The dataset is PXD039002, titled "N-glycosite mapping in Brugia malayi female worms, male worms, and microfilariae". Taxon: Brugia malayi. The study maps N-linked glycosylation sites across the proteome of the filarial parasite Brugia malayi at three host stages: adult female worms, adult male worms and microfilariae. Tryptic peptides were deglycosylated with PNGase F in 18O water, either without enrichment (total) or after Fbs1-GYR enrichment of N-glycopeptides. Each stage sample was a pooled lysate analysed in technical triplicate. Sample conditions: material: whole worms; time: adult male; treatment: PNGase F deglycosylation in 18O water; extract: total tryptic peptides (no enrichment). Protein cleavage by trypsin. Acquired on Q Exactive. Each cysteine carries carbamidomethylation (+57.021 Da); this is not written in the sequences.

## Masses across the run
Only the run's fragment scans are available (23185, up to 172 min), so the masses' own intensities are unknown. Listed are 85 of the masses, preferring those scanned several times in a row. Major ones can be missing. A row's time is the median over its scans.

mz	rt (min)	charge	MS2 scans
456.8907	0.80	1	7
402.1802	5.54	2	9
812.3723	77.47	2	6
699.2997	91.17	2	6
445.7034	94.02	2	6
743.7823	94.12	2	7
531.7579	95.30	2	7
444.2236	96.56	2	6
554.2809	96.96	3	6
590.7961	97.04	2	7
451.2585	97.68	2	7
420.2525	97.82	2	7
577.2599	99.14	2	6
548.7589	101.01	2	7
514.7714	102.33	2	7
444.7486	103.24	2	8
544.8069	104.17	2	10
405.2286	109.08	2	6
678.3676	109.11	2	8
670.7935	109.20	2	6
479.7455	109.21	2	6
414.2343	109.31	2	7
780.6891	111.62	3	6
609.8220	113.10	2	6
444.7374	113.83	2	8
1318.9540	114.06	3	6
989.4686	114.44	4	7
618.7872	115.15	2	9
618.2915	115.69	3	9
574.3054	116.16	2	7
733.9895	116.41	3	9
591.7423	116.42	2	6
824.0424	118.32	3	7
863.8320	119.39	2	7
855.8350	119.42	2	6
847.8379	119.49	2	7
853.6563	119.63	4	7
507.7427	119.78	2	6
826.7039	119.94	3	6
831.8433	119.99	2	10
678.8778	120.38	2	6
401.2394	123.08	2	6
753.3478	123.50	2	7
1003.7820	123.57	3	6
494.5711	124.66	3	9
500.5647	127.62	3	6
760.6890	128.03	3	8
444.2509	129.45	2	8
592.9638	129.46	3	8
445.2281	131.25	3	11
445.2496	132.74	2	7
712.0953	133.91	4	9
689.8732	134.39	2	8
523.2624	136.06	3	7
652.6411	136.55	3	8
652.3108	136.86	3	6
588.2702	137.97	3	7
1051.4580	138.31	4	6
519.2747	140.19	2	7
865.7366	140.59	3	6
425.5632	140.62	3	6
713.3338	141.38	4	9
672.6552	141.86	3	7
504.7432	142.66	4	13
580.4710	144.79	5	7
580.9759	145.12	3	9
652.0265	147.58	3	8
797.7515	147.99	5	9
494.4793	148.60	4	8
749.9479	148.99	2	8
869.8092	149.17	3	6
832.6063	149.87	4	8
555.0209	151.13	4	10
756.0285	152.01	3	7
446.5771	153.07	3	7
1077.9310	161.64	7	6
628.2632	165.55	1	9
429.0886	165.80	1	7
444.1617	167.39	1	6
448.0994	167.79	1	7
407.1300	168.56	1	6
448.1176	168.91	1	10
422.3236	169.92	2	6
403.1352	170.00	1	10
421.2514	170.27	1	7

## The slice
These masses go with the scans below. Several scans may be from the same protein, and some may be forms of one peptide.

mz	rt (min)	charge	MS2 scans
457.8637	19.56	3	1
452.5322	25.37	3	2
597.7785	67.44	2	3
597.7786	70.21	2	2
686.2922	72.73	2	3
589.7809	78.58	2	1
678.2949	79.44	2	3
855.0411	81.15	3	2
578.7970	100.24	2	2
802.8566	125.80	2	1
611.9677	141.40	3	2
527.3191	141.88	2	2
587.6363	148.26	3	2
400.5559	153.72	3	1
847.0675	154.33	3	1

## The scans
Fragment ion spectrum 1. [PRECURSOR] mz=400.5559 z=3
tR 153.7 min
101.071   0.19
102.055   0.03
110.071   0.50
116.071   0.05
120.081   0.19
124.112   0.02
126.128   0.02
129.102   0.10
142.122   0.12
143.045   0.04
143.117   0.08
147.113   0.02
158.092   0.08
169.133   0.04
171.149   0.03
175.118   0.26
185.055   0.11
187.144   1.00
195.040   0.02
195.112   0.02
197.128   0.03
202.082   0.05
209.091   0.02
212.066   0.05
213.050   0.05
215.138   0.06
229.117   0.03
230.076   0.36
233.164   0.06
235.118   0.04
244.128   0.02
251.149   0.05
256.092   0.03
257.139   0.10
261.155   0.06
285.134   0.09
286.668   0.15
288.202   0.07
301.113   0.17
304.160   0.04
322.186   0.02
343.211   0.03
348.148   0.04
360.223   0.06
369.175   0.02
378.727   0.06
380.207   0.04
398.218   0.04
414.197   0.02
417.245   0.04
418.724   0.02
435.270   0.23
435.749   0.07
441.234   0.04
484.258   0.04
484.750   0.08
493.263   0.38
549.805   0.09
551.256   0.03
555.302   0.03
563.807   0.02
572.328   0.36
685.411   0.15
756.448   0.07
Annotated peaks: y1 175.12, y2 288.20, y3 435.27, y4 572.33, y4²⁺ 286.67, y5 685.41, y5²⁺ 343.21, y6 756.45, y6²⁺ 378.73, y7²⁺ 435.75, y8²⁺ 493.26, y9²⁺ 549.81, b2 215.14, y1-NH3 158.09, y4-NH3 555.30, y8-H2O²⁺ 484.26, y8-NH3²⁺ 484.75, b2-H2O 197.13, a2 187.14, internal-DN-CO 202.08, internal-ID 229.12, internal-DN 230.08, internal-LH 251.15, internal-HF-CO 257.14, internal-HF 285.13, internal-DNA 301.11, internal-ALH 322.19, internal-LHF 398.22, internal-IDNA 414.20, Imm-H 110.07, Imm-F 120.08
First choice: TIDNALHFIR
ID confidence: near certain, 99%
Alternatives: nothing close
Source protein: Aldedh domain-containing protein (Bma-alh-11, A0A4E9F583)

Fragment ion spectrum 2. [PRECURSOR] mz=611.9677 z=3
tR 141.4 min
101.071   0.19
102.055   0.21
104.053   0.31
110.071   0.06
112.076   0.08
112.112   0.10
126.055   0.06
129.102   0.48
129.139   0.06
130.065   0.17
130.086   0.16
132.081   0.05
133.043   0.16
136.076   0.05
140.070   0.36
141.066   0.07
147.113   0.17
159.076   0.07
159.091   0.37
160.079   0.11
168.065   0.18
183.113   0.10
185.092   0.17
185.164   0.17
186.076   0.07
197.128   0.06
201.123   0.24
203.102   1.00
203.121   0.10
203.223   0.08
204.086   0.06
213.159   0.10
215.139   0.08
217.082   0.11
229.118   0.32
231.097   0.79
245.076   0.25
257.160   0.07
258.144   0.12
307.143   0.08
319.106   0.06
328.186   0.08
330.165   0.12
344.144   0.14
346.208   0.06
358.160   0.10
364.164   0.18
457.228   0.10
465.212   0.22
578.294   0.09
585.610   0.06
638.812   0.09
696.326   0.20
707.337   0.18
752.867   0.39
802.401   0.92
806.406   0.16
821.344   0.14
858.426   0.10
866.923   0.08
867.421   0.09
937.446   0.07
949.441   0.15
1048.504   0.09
Annotated peaks: y1 147.11, y3 346.21, y7 821.34, y8 949.44, y9 1048.50, y11²⁺ 638.81, y12²⁺ 696.33, y13²⁺ 752.87, y14²⁺ 802.40, y15²⁺ 866.92, b2 231.10, b3 330.17, y1-H2O 129.10, y1-NH3 130.09, y2-H2O 257.16, y2-NH3 258.14, a2 203.10, internal-VI-CO 185.16, internal-EV-CO 201.12, internal-VI 213.16, internal-DE-CO 217.08, internal-EV 229.12, internal-DE 245.08, internal-VID 328.19, internal-DEV 344.14, internal-IDE 358.16, internal-EVID 457.23, Imm-Q 101.07, Imm-E 102.06, Imm-C(cam) 133.04, y15²⁺ iso1 867.42
First choice: TEVIDEVVKDACEAQK
ID confidence: near certain, 99%
Alternatives: nothing close
Source protein: Aldedh domain-containing protein (Bma-alh-11, A0A4E9F583)
Further peaks fit a co-eluting peptide: MTDDGTSWMVEITGCK [z=3] - y2 307.14, y3 364.16, y4 465.21, y5 578.29, y6 707.34, y7 806.41, y8 937.45

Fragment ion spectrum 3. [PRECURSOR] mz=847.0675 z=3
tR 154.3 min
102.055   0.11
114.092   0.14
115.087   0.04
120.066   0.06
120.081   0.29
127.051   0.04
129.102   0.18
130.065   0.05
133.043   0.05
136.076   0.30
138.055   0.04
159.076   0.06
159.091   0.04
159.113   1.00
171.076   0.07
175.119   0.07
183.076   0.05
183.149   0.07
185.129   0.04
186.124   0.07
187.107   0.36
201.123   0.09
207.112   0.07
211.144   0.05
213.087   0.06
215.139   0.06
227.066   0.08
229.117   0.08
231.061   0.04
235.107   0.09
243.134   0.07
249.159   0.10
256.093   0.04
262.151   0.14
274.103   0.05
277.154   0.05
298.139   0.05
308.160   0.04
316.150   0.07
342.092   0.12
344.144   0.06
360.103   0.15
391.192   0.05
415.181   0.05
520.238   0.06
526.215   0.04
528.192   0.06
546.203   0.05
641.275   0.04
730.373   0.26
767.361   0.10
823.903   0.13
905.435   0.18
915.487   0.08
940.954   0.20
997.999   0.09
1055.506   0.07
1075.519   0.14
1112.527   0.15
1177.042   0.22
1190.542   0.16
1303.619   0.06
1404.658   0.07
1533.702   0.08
Annotated peaks: y1 175.12, y2 262.15, y3 391.19, y4 520.24, y6 730.37, y8 915.49, y9 1075.52, y10 1190.54, y11 1303.62, y13 1533.70, y13²⁺ 767.36, y14²⁺ 823.90, y15²⁺ 905.44, y16²⁺ 940.95, y19²⁺ 1112.53, y20²⁺ 1177.04, b2 187.11, b3 316.15, b5 546.20, y5-H2O²⁺ 308.16, b3-H2O 298.14, b5-H2O 528.19, b6-H2O 641.28, a2 159.11, internal-PI-CO 183.15, internal-LA 185.13, internal-GK 186.12, internal-VE-CO 201.12, internal-AY-CO 207.11, internal-PI 211.14, internal-TI 215.14, internal-VE 229.12, internal-DD 231.06, internal-AY 235.11, internal-LE 243.13, internal-YL-CO 249.16, internal-YL 277.15, internal-EDD-H2O 342.09, internal-VED 344.14, internal-EDD 360.10, internal-DDLA 415.18, Imm-E 102.06, Imm-C(cam) 133.04, Imm-Y 136.08
First choice: SVEDDLAYLETIDCGKPIEESR
ID confidence: near certain, 99%
Alternatives: nothing close
Source protein: Aldedh domain-containing protein (Bma-alh-11, A0A4E9F583)

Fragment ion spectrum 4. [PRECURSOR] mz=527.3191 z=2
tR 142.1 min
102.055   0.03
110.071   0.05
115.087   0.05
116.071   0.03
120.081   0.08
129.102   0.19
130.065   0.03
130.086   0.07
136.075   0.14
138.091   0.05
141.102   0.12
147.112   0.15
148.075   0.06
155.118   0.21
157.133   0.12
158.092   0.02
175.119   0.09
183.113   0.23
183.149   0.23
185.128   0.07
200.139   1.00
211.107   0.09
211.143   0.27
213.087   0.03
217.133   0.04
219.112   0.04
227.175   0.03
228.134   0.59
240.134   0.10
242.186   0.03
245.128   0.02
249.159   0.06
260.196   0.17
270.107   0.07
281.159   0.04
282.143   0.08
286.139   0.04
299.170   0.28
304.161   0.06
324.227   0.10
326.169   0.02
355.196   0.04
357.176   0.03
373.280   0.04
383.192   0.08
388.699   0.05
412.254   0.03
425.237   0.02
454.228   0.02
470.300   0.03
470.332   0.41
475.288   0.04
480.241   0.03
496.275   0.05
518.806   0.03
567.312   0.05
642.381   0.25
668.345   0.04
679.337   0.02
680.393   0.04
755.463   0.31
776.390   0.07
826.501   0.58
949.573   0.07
Annotated peaks: y1 147.11, y2 260.20, y3 373.28, y4 470.33, y6 642.38, y7 755.46, y8 826.50, y9²⁺ 470.30, b2 228.13, b3 299.17, b4 412.25, y1-H2O 129.10, y1-NH3 130.09, y2-H2O 242.19, b2-NH3 211.11, b3-H2O 281.16, b3-NH3 282.14, a2 200.14, precursor-NH3²⁺ 518.81, internal-LA-CO 157.13, internal-PL-CO 183.15, internal-LA 185.13, internal-PL 211.14, internal-DP 213.09, internal-LL 227.18, internal-GDP 270.11, internal-IGD 286.14, internal-PLL 324.23, internal-DPL 326.17, internal-AIGD 357.18, internal-IGDP 383.19
First choice: NLAIGDPLLK
ID confidence: near certain, 99%
Alternatives: nothing close
Source protein: Aldedh domain-containing protein (Bma-alh-11, A0A4E9F583)

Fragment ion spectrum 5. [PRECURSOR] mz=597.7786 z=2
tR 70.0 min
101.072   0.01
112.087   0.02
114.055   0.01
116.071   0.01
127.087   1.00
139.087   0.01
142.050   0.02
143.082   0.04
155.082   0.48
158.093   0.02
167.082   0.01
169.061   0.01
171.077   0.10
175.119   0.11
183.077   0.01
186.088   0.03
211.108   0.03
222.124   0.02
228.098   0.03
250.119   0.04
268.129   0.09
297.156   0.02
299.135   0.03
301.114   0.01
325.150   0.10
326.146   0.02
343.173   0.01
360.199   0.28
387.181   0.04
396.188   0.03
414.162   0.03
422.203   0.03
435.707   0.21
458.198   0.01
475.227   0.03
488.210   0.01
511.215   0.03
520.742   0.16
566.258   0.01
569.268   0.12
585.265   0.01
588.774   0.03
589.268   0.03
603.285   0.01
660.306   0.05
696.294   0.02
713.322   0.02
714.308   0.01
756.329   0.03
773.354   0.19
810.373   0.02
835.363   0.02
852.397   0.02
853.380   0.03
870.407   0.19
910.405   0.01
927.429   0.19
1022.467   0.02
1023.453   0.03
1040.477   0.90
Annotated peaks: y1 175.12, y3 360.20, y4 475.23, y5 603.29, y6 660.31, y7 773.35, y7²⁺ 387.18, y8 870.41, y8²⁺ 435.71, y9 927.43, y10 1040.48, y10²⁺ 520.74, y11²⁺ 569.27, b2 155.08, b3 268.13, b4 325.15, b5 422.20, b9 835.36, y1-NH3 158.09, y3-NH3 343.17, y4-NH3 458.20, y7-NH3 756.33, y8-H2O 852.40, y8-NH3 853.38, y9-NH3 910.41, y10-H2O 1022.47, y10-NH3 1023.45, b3-H2O 250.12, a2 127.09, a4 297.16, precursor-H2O²⁺ 588.77, precursor-NH3²⁺ 589.27, internal-P(+15.99)G-CO 143.08, internal-P(+15.99)G 171.08, internal-GQ 186.09, internal-PP(+15.99) 211.11, internal-P(+15.99)GQ 299.14, internal-GQD 301.11, internal-PP(+15.99)GQ 396.19, internal-P(+15.99)GQD 414.16, internal-PP(+15.99)GQD 511.22, internal-P(+15.99)GPP(+15.99)GQ 566.26, Imm-Q 101.07, Imm-R-NH3 112.09
First choice: GPP(+15.99)GPP(+15.99)GQDGQR
ID confidence: likely, 75%
Alternatives: nothing close
Source protein: Bm2854 (Bm2854, A0A0K0J7S1), if the peptide is right

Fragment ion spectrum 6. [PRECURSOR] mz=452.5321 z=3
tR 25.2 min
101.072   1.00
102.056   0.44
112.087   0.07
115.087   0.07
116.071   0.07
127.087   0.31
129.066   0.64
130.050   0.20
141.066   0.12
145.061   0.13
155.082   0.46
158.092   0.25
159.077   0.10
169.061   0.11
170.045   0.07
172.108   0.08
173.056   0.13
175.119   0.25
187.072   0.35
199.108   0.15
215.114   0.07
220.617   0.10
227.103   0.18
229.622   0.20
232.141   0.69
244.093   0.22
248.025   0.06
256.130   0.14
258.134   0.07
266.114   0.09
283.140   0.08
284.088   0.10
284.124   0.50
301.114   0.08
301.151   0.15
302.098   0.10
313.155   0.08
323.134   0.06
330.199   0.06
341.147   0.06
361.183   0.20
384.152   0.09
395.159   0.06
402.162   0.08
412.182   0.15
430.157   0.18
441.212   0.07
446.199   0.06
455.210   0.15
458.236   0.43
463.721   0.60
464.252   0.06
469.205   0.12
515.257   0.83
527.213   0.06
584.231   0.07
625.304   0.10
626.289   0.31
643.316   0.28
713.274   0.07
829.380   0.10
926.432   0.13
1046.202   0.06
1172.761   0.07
Annotated peaks: y1 175.12, y2 232.14, y3 361.18, y4 458.24, y4²⁺ 229.62, y5 515.26, y5²⁺ 258.13, y6 643.32, y8 829.38, y9 926.43, y9²⁺ 463.72, b2 129.07, b3 244.09, b4 301.11, b5 430.16, b6 527.21, b7 584.23, b8 713.27, y1-NH3 158.09, y2-NH3 215.11, y4-NH3 441.21, y4-H2O²⁺ 220.62, y6-H2O 625.30, y6-NH3 626.29, y6-H2O²⁺ 313.16, y9-NH3²⁺ 455.21, a2 101.07, a5 402.16, internal-PG-CO 127.09, internal-DG-CO 145.06, internal-PG 155.08, internal-AD-CO 159.08, internal-DG 173.06, internal-AD 187.07, internal-EP-CO 199.11, internal-EP 227.10, internal-GEP-H2O 266.11, internal-QGP 283.14, internal-DGE-H2O 284.09, internal-GEP 284.12, internal-DGE 302.10, internal-GEPG 341.15, internal-PGEQ 412.18, internal-PGEQG 469.21, Imm-E 102.06, Imm-R-NH3 112.09
First choice: GADGEPGEQGPEGR
ID confidence: near certain, 99%
Alternatives: nothing close
Source protein: Bm2854 (Bm2854, A0A0K0J7S1)

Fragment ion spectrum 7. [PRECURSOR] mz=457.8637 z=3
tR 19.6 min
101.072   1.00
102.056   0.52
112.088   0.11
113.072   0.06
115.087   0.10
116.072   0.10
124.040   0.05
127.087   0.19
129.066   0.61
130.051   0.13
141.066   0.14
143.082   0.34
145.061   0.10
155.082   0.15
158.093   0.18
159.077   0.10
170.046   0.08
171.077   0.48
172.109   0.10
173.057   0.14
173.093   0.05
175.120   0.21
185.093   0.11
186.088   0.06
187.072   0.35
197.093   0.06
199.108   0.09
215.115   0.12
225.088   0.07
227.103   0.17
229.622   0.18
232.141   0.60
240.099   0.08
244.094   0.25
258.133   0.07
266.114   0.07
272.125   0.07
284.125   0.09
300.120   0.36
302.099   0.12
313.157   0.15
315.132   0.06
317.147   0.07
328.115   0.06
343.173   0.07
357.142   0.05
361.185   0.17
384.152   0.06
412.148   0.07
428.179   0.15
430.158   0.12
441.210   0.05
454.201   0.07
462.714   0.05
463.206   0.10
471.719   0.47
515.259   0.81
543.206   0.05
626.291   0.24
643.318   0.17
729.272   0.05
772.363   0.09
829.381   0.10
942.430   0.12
Compared with scan 6, the neutral mass is about 15.99 Da heavier. Recurring here: that scan's y1, y2, y3, y4²⁺, y5, y5²⁺, y6 and y8. Moved by the same mass, divided by the ion's charge: scan 6's b6 to 543.21, b8 to 729.27, y9 to 942.43, y9²⁺ to 471.72.
Annotated peaks: y1 175.12, y2 232.14, y3 361.19, y4²⁺ 229.62, y5 515.26, y5²⁺ 258.13, y6 643.32, y7 772.36, y8 829.38, y9 942.43, y9²⁺ 471.72, b2 129.07, b3 244.09, b5 430.16, b6 543.21, b8 729.27, y1-NH3 158.09, y2-NH3 215.12, y3-H2O 343.17, y4-NH3 441.21, y6-NH3 626.29, y6-H2O²⁺ 313.16, y9-H2O²⁺ 462.71, y9-NH3²⁺ 463.21, b5-H2O 412.15, a2 101.07, internal-GP-CO 127.09, internal-P(+15.99)G-CO 143.08, internal-DG-CO 145.06, internal-GP 155.08, internal-AD-CO 159.08, internal-P(+15.99)G 171.08, internal-DG 173.06, internal-QG 186.09, internal-AD 187.07, internal-PE-CO 199.11, internal-PE 227.10, internal-GPE-H2O 266.11, internal-GPE 284.13, internal-GEP(+15.99) 300.12, internal-DGE 302.10, internal-GEQ 315.13, internal-GEP(+15.99)G 357.14, internal-P(+15.99)GEQ 428.18, Imm-E 102.06, Imm-R-NH3 112.09
First choice: GADGEP(+15.99)GEQGPEGR
ID confidence: very likely, 90%
Alternatives: nothing close
Source protein: Bm2854 (Bm2854, A0A0K0J7S1)

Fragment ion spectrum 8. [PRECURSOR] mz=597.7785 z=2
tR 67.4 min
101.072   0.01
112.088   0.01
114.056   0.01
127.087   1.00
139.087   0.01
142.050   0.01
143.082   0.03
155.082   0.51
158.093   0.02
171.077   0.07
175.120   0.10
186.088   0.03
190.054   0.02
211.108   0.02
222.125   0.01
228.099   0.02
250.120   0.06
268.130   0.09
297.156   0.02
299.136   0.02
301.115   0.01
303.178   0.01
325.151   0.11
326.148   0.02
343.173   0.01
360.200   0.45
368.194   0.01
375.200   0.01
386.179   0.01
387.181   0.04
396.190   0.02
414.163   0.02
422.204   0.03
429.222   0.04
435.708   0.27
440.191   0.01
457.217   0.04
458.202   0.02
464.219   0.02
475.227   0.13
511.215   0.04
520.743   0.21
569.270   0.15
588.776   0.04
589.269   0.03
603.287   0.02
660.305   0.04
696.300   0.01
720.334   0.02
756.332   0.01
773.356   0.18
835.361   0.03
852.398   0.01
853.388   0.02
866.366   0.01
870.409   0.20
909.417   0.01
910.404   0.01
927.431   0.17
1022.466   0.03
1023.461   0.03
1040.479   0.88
Annotated peaks: y1 175.12, y2 303.18, y3 360.20, y4 475.23, y5 603.29, y6 660.31, y7 773.36, y7²⁺ 387.18, y8 870.41, y8²⁺ 435.71, y9 927.43, y9²⁺ 464.22, y10 1040.48, y10²⁺ 520.74, y11²⁺ 569.27, b2 155.08, b3 268.13, b4 325.15, b5 422.20, b8 720.33, b9 835.36, y1-NH3 158.09, y3-NH3 343.17, y4-H2O 457.22, y4-NH3 458.20, y7-NH3 756.33, y8-H2O 852.40, y8-NH3 853.39, y9-H2O 909.42, y9-NH3 910.40, y10-H2O 1022.47, y10-NH3 1023.46, b3-H2O 250.12, a2 127.09, a4 297.16, precursor-H2O²⁺ 588.78, precursor-NH3²⁺ 589.27, internal-P(+15.99)G-CO 143.08, internal-P(+15.99)G 171.08, internal-GQ 186.09, internal-PP(+15.99) 211.11, internal-P(+15.99)GQ 299.14, internal-GQD 301.12, internal-PP(+15.99)GQ 396.19, internal-P(+15.99)GQD 414.16, internal-PP(+15.99)GQD 511.22, Imm-Q 101.07, Imm-R-NH3 112.09
First choice: GPP(+15.99)GPP(+15.99)GQDGQR
ID confidence: likely, 75%
Alternatives: nothing close
Source protein: Bm2854 (Bm2854, A0A0K0J7S1), if the peptide is right

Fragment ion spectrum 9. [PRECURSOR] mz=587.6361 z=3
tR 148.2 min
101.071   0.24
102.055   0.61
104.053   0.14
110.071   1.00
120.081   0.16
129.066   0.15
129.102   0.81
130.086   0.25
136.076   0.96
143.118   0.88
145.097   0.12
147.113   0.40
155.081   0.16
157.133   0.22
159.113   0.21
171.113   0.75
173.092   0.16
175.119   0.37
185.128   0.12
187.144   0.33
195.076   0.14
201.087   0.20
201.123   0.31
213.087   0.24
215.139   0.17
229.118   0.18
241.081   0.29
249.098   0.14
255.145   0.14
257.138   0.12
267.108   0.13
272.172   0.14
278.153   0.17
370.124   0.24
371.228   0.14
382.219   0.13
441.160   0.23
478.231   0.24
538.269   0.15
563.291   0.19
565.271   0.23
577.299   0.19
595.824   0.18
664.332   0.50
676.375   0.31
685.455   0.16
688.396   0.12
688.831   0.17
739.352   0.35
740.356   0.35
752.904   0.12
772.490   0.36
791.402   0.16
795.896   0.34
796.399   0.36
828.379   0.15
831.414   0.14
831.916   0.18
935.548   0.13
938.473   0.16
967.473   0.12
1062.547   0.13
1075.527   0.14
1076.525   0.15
Annotated peaks: y1 175.12, y2 272.17, y4 563.29, y5 676.38, y6 791.40, y7 938.47, y8 1075.53, y8²⁺ 538.27, y11²⁺ 688.83, y12²⁺ 739.35, y13²⁺ 795.90, y14²⁺ 831.41, b2 171.11, y2-NH3 255.15, y3-H2O 382.22, a2 143.12, Imm-Q 101.07, Imm-E 102.06, Imm-H 110.07, Imm-F 120.08, Imm-Y 136.08, y13²⁺ iso1 796.40, y14²⁺ iso1 831.92, y8 iso1 1076.53
First choice: VALTATEHFDIYQPR
ID confidence: near certain, 99%
Alternatives: nothing close
Source protein: Aldedh domain-containing protein (Bma-alh-11, A0A4E9F583)

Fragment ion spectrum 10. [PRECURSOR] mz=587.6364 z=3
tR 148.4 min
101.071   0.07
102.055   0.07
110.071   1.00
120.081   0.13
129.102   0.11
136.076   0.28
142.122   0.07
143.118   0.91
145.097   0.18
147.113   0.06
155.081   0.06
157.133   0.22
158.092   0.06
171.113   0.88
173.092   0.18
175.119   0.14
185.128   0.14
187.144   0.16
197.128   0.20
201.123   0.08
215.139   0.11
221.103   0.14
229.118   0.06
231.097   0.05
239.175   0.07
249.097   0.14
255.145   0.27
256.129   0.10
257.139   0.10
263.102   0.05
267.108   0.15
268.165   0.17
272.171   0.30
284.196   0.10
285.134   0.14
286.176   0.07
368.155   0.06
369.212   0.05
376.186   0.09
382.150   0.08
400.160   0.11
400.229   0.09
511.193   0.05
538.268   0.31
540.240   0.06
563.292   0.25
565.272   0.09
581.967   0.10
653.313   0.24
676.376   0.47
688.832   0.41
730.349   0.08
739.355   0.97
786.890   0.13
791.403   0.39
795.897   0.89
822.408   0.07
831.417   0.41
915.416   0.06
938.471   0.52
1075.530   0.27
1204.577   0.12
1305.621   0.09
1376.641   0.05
Same precursor as scan 9 and at about the same time. Recurring here: that scan's y6, y7, y8, y8²⁺, y11²⁺, y12²⁺, y13²⁺ and y14²⁺.
Annotated peaks: y1 175.12, y2 272.17, y3 400.23, y4 563.29, y5 676.38, y6 791.40, y7 938.47, y8 1075.53, y8²⁺ 538.27, y9 1204.58, y10 1305.62, y10²⁺ 653.31, y11²⁺ 688.83, y12²⁺ 739.36, y13²⁺ 795.90, y14²⁺ 831.42, b2 171.11, b3 284.20, y1-NH3 158.09, y2-NH3 255.15, y12-H2O²⁺ 730.35, y13-H2O²⁺ 786.89, y14-H2O²⁺ 822.41, a2 143.12, internal-TA-CO 145.10, internal-TA-H2O 155.08, internal-AL-CO 157.13, internal-TA 173.09, internal-AL 185.13, internal-LT-CO 187.14, internal-LT-H2O 197.13, internal-DI-CO 201.12, internal-LT 215.14, internal-DI 229.12, internal-TE 231.10, internal-EH-H2O 249.10, internal-HF-CO 257.14, internal-FD 263.10, internal-EH 267.11, internal-ALT-H2O 268.17, internal-HF 285.13, internal-ALT 286.18, internal-TEH 368.16, internal-FDI 376.19, internal-HFD 400.16, Imm-Q 101.07, Imm-E 102.06, Imm-H 110.07, Imm-F 120.08, Imm-Y 136.08
First choice: VALTATEHFDIYQPR
ID confidence: near certain, 99%
Alternatives: nothing close
Source protein: Aldedh domain-containing protein (Bma-alh-11, A0A4E9F583)

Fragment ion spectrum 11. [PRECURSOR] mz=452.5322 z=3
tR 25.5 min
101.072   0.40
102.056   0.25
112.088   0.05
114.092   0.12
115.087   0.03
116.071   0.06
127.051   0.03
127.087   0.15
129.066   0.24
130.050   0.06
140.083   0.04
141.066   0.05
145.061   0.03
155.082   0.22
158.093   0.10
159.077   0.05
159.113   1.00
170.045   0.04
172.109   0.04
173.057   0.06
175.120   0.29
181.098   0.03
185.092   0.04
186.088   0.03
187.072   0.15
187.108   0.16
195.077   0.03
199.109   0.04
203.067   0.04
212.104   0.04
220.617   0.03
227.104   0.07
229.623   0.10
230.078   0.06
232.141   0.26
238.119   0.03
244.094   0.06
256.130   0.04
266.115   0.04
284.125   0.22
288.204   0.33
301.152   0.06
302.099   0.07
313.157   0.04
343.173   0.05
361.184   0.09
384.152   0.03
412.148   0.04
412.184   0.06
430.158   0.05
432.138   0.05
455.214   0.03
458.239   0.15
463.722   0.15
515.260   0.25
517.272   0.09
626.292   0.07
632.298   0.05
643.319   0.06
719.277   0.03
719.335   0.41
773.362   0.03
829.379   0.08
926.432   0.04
Same precursor as scan 6 and at about the same time. Shared peaks include scan 6's y3, y4, y4²⁺, y5, y6, y8, y9 and y9²⁺.
Annotated peaks: y1 175.12, y2 232.14, y3 361.18, y3²⁺ 181.10, y4 458.24, y4²⁺ 229.62, y5 515.26, y6 643.32, y8 829.38, y9 926.43, y9²⁺ 463.72, b2 129.07, b3 244.09, b5 430.16, y1-NH3 158.09, y3-H2O 343.17, y4-H2O²⁺ 220.62, y6-NH3 626.29, y6-H2O²⁺ 313.16, b5-H2O 412.15, a2 101.07, internal-GEP-H2O 266.12, internal-GEP 284.13, internal-DGE 302.10, internal-PGEQ 412.18, Imm-E 102.06, Imm-R-NH3 112.09
First choice: GADGEPGEQGPEGR
ID confidence: near certain, 99%
Alternatives: nothing close
Source protein: Bm2854 (Bm2854, A0A0K0J7S1)

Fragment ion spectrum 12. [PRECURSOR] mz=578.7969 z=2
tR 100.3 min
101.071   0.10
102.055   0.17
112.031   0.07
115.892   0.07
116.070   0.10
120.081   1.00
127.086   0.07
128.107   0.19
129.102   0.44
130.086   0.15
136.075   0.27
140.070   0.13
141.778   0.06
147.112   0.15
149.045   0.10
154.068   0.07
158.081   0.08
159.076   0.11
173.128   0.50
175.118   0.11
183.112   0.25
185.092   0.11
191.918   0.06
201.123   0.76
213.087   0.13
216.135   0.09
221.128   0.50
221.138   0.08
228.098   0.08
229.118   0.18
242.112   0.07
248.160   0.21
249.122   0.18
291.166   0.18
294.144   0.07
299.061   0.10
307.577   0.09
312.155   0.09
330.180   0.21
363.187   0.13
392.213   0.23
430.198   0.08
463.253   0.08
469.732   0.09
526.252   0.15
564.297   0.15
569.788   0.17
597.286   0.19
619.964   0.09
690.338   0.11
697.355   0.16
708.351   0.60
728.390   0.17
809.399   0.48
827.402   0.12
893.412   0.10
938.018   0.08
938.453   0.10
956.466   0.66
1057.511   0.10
Annotated peaks: y1 147.11, y3 291.17, y4 392.21, y5 463.25, y6 564.30, y8 708.35, y9 809.40, y10 956.47, y11 1057.51, b2 201.12, y1-H2O 129.10, y1-NH3 130.09, y2-H2O 216.14, y8-H2O 690.34, y10-H2O 938.45, y10-H2O²⁺ 469.73, b2-H2O 183.11, b3-H2O 330.18, a2 173.13, precursor-H2O²⁺ 569.79, internal-TG 159.08, internal-TF-CO 221.13, internal-TF 249.12, Imm-F 120.08
First choice: VTFTGSTATGSK
ID confidence: near certain, 99%
Alternatives: nothing close
Source protein: Aldedh domain-containing protein (Bma-alh-11, A0A4E9F583)

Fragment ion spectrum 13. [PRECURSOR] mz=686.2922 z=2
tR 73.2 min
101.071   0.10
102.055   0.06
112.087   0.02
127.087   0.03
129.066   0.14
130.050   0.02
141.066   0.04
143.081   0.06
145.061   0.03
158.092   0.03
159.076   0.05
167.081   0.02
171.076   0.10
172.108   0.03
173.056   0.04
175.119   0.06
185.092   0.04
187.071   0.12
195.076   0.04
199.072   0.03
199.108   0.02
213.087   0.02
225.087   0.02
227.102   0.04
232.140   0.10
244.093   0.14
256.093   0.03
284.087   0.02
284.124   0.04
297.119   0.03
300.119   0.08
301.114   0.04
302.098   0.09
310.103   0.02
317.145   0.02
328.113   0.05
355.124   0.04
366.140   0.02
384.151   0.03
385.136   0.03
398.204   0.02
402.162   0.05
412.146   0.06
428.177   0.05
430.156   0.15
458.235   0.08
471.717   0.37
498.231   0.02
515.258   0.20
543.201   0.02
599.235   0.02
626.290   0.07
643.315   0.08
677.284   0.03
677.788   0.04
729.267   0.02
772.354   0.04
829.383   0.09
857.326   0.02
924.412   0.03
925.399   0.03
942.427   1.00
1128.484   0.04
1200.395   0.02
The same neutral mass as scan 7, at another charge, but 54 min later. Shared peaks include scan 7's y1, y2, y5, y6, y7, y8, y9 and y9²⁺.
Annotated peaks: y1 175.12, y2 232.14, y4 458.24, y5 515.26, y6 643.32, y7 772.35, y8 829.38, y9 942.43, y9²⁺ 471.72, y11 1128.48, b2 129.07, b3 244.09, b4 301.11, b5 430.16, b6 543.20, b8 729.27, b9 857.33, y1-NH3 158.09, y5-NH3 498.23, y6-NH3 626.29, y9-H2O 924.41, y9-NH3 925.40, b5-H2O 412.15, a2 101.07, a5 402.16, precursor-H2O²⁺ 677.28, internal-P(+15.99)G-CO 143.08, internal-DG-CO 145.06, internal-AD-CO 159.08, internal-P(+15.99)G 171.08, internal-DG 173.06, internal-AD 187.07, internal-PE-CO 199.11, internal-PE 227.10, internal-DGE-H2O 284.09, internal-GPE 284.12, internal-GEP(+15.99) 300.12, internal-DGE 302.10, internal-P(+15.99)GEQ 428.18, Imm-E 102.06, Imm-R-NH3 112.09, precursor-H2O²⁺ iso1 677.79
First choice: GADGEP(+15.99)GEQGPEGR
ID confidence: very likely, 90%
Alternatives: nothing close
Source protein: Bm2854 (Bm2854, A0A0K0J7S1)

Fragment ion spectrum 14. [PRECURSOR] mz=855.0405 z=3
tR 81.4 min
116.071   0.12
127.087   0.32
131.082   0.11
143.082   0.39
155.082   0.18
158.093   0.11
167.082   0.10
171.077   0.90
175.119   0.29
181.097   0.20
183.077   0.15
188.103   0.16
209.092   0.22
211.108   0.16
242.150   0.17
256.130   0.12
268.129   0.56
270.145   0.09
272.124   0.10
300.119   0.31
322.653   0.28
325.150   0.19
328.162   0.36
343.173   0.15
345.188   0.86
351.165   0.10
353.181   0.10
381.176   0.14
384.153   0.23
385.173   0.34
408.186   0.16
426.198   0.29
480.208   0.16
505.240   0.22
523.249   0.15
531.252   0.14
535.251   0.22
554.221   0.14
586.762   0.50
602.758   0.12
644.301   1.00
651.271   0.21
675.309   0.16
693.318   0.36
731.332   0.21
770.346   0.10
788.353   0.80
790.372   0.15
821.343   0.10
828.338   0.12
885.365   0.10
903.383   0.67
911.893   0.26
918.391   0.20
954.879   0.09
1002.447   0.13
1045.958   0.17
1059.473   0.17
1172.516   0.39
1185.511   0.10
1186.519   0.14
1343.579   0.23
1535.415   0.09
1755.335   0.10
Annotated peaks: y1 175.12, y3²⁺ 181.10, y5 531.25, y7 788.35, b2 155.08, b3 268.13, b4 325.15, b6 535.25, y1-NH3 158.09, y3-H2O 343.17, y7-H2O 770.35, a2 127.09, internal-GEP(+15.99) 300.12, internal-P(+15.99)GPP(+15.99) 381.18
First choice: GPP(+15.99)GPP(+15.99)GQDGQRGADGEP(+15.99)GEQGP(+15.99)EGR
ID confidence: long shot, 30%
Alternatives: nothing close
Source protein: Bm2854 (Bm2854, A0A0K0J7S1), if the peptide is right

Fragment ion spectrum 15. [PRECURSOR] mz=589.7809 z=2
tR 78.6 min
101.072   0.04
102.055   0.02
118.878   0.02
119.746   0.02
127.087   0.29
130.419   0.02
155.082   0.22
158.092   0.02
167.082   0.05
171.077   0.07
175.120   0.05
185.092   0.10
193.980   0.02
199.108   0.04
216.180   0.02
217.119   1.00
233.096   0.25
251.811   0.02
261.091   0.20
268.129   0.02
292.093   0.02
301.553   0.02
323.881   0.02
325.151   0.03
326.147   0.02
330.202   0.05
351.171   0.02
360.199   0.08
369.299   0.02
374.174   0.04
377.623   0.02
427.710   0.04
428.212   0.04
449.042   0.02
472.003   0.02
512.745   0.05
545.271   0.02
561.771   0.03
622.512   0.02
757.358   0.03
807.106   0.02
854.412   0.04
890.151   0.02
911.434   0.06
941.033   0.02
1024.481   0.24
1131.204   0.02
Annotated peaks: y1 175.12, y3 360.20, y7 757.36, y8 854.41, y8²⁺ 427.71, y9 911.43, y10 1024.48, y10²⁺ 512.75, b2 155.08, b3 268.13, b4 325.15, y1-NH3 158.09, a2 127.09, Imm-Q 101.07, y8²⁺ iso1 428.21
First choice: GPP(+15.99)GPPGQDGQR
ID confidence: very likely, 90%
Alternatives: nothing close
Source protein: Bm2854 (Bm2854, A0A0K0J7S1)

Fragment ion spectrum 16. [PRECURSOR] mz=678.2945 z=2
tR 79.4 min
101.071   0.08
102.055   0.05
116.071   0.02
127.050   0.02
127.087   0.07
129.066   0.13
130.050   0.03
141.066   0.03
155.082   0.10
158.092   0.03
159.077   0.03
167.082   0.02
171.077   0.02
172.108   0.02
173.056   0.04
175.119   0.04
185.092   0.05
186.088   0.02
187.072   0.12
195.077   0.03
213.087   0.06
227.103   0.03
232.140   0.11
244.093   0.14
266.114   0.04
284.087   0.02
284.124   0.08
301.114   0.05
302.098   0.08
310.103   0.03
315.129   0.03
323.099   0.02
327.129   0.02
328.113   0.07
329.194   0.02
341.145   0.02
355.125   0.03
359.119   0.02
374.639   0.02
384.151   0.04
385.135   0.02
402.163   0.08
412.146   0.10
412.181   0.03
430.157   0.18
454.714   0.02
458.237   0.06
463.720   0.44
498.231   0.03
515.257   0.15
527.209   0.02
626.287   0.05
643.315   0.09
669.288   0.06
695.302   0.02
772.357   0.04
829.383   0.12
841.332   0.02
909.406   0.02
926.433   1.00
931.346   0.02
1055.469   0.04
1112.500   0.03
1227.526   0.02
Same neutral mass as scan 6, in a different charge state, but 54 min later. Recurring here: that scan's y1, y2, y4, y5, y6, y8, y9 and y9²⁺.
Annotated peaks: y1 175.12, y2 232.14, y4 458.24, y5 515.26, y6 643.32, y7 772.36, y8 829.38, y9 926.43, y9²⁺ 463.72, y10 1055.47, y11 1112.50, y12 1227.53, b2 129.07, b3 244.09, b4 301.11, b5 430.16, b6 527.21, b9 841.33, y1-NH3 158.09, y5-NH3 498.23, y6-NH3 626.29, y9-NH3 909.41, y9-H2O²⁺ 454.71, b5-H2O 412.15, a2 101.07, a5 402.16, precursor-H2O²⁺ 669.29, internal-PG-CO 127.09, internal-PG 155.08, internal-AD-CO 159.08, internal-DG 173.06, internal-QG 186.09, internal-AD 187.07, internal-EP 227.10, internal-GEP-H2O 266.11, internal-DGE-H2O 284.09, internal-GEP 284.12, internal-DGE 302.10, internal-GEQ 315.13, internal-GEPG 341.15, internal-PGEQ 412.18, Imm-E 102.06
First choice: GADGEPGEQGPEGR
ID confidence: near certain, 99%
Alternatives: nothing close
Source protein: Bm2854 (Bm2854, A0A0K0J7S1)

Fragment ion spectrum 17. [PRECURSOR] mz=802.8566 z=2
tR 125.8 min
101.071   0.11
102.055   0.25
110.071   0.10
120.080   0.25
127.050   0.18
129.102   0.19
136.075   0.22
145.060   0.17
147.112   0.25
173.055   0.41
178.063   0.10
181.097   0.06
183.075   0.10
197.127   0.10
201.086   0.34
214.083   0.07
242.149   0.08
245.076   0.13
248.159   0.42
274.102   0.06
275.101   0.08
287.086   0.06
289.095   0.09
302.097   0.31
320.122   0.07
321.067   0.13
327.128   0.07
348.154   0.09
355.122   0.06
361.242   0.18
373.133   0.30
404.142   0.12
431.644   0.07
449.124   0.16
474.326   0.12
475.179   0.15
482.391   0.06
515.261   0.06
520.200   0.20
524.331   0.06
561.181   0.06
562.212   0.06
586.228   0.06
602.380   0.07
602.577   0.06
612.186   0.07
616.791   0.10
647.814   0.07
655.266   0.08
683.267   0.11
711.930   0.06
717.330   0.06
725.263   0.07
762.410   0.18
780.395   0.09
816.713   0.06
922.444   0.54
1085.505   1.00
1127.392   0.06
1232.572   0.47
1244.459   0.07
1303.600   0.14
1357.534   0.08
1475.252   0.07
Annotated peaks: y1 147.11, y2 248.16, y3 361.24, y4 474.33, y5 602.38, y6 762.41, y7 922.44, y8 1085.51, y9 1232.57, y9²⁺ 616.79, y10 1303.60, b2 173.06, b3 302.10, b4 373.13, b5 520.20, b6 683.27, b10 1244.46, b11 1357.53, y1-H2O 129.10, b4-H2O 355.12, a2 145.06, a3 274.10, a6 655.27, internal-EA-H2O 183.08, internal-EA 201.09, internal-QL 242.15, internal-DE 245.08, internal-CQ 289.10, internal-CC 321.07, internal-EAF 348.15, internal-CCQ 449.12, internal-CQLI 515.26, internal-CCQL 562.21, internal-YCCQ 612.19, Imm-Q 101.07, Imm-E 102.06, Imm-F 120.08, Imm-Y 136.08
First choice: GDEAFYCCQLITK
ID confidence: near certain, 99%
Alternatives: nothing close
Source protein: Aldedh domain-containing protein (Bma-alh-11, A0A4E9F583)

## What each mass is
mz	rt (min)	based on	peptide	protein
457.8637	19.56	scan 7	GADGEP(+15.99)GEQGPEGR	Bm2854 (A0A0K0J7S1)
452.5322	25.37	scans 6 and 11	GADGEPGEQGPEGR	Bm2854 (A0A0K0J7S1)
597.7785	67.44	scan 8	GPP(+15.99)GPP(+15.99)GQDGQR (uncertain)	Bm2854 (A0A0K0J7S1), if the peptide is right
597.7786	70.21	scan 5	GPP(+15.99)GPP(+15.99)GQDGQR (uncertain)	Bm2854 (A0A0K0J7S1), if the peptide is right
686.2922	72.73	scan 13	GADGEP(+15.99)GEQGPEGR	Bm2854 (A0A0K0J7S1)
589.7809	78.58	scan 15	GPP(+15.99)GPPGQDGQR	Bm2854 (A0A0K0J7S1)
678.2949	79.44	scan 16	GADGEPGEQGPEGR	Bm2854 (A0A0K0J7S1)
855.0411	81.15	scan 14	GPP(+15.99)GPP(+15.99)GQDGQRGADGEP(+15.99)GEQGP(+15.99)EGR (only a guess)	Bm2854 (A0A0K0J7S1), if the peptide is right
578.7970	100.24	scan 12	VTFTGSTATGSK	Bma-alh-11
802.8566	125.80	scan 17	GDEAFYCCQLITK	Bma-alh-11
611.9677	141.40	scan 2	TEVIDEVVKDACEAQK	Bma-alh-11
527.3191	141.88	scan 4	NLAIGDPLLK	Bma-alh-11
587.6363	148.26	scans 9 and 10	VALTATEHFDIYQPR	Bma-alh-11
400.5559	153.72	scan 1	TIDNALHFIR	Bma-alh-11
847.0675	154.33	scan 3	SVEDDLAYLETIDCGKPIEESR	Bma-alh-11

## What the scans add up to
- Scans 1, 2, 3, 4, 9, 10, 12 and 17: 7 peptides of Aldedh domain-containing protein (Bma-alh-11, A0A4E9F583). These scans cover residues 120-132, 209-218, 222-236, 249-264, 287-308, 429-440 and 517-526 of its 697 residues.
- Scans 6, 7, 11, 13, 15 and 16: 2 peptides of Bm2854 (Bm2854, A0A0K0J7S1). These scans cover residues 225-250 of its 300 residues. Scans 5, 8 and 14 may belong here too.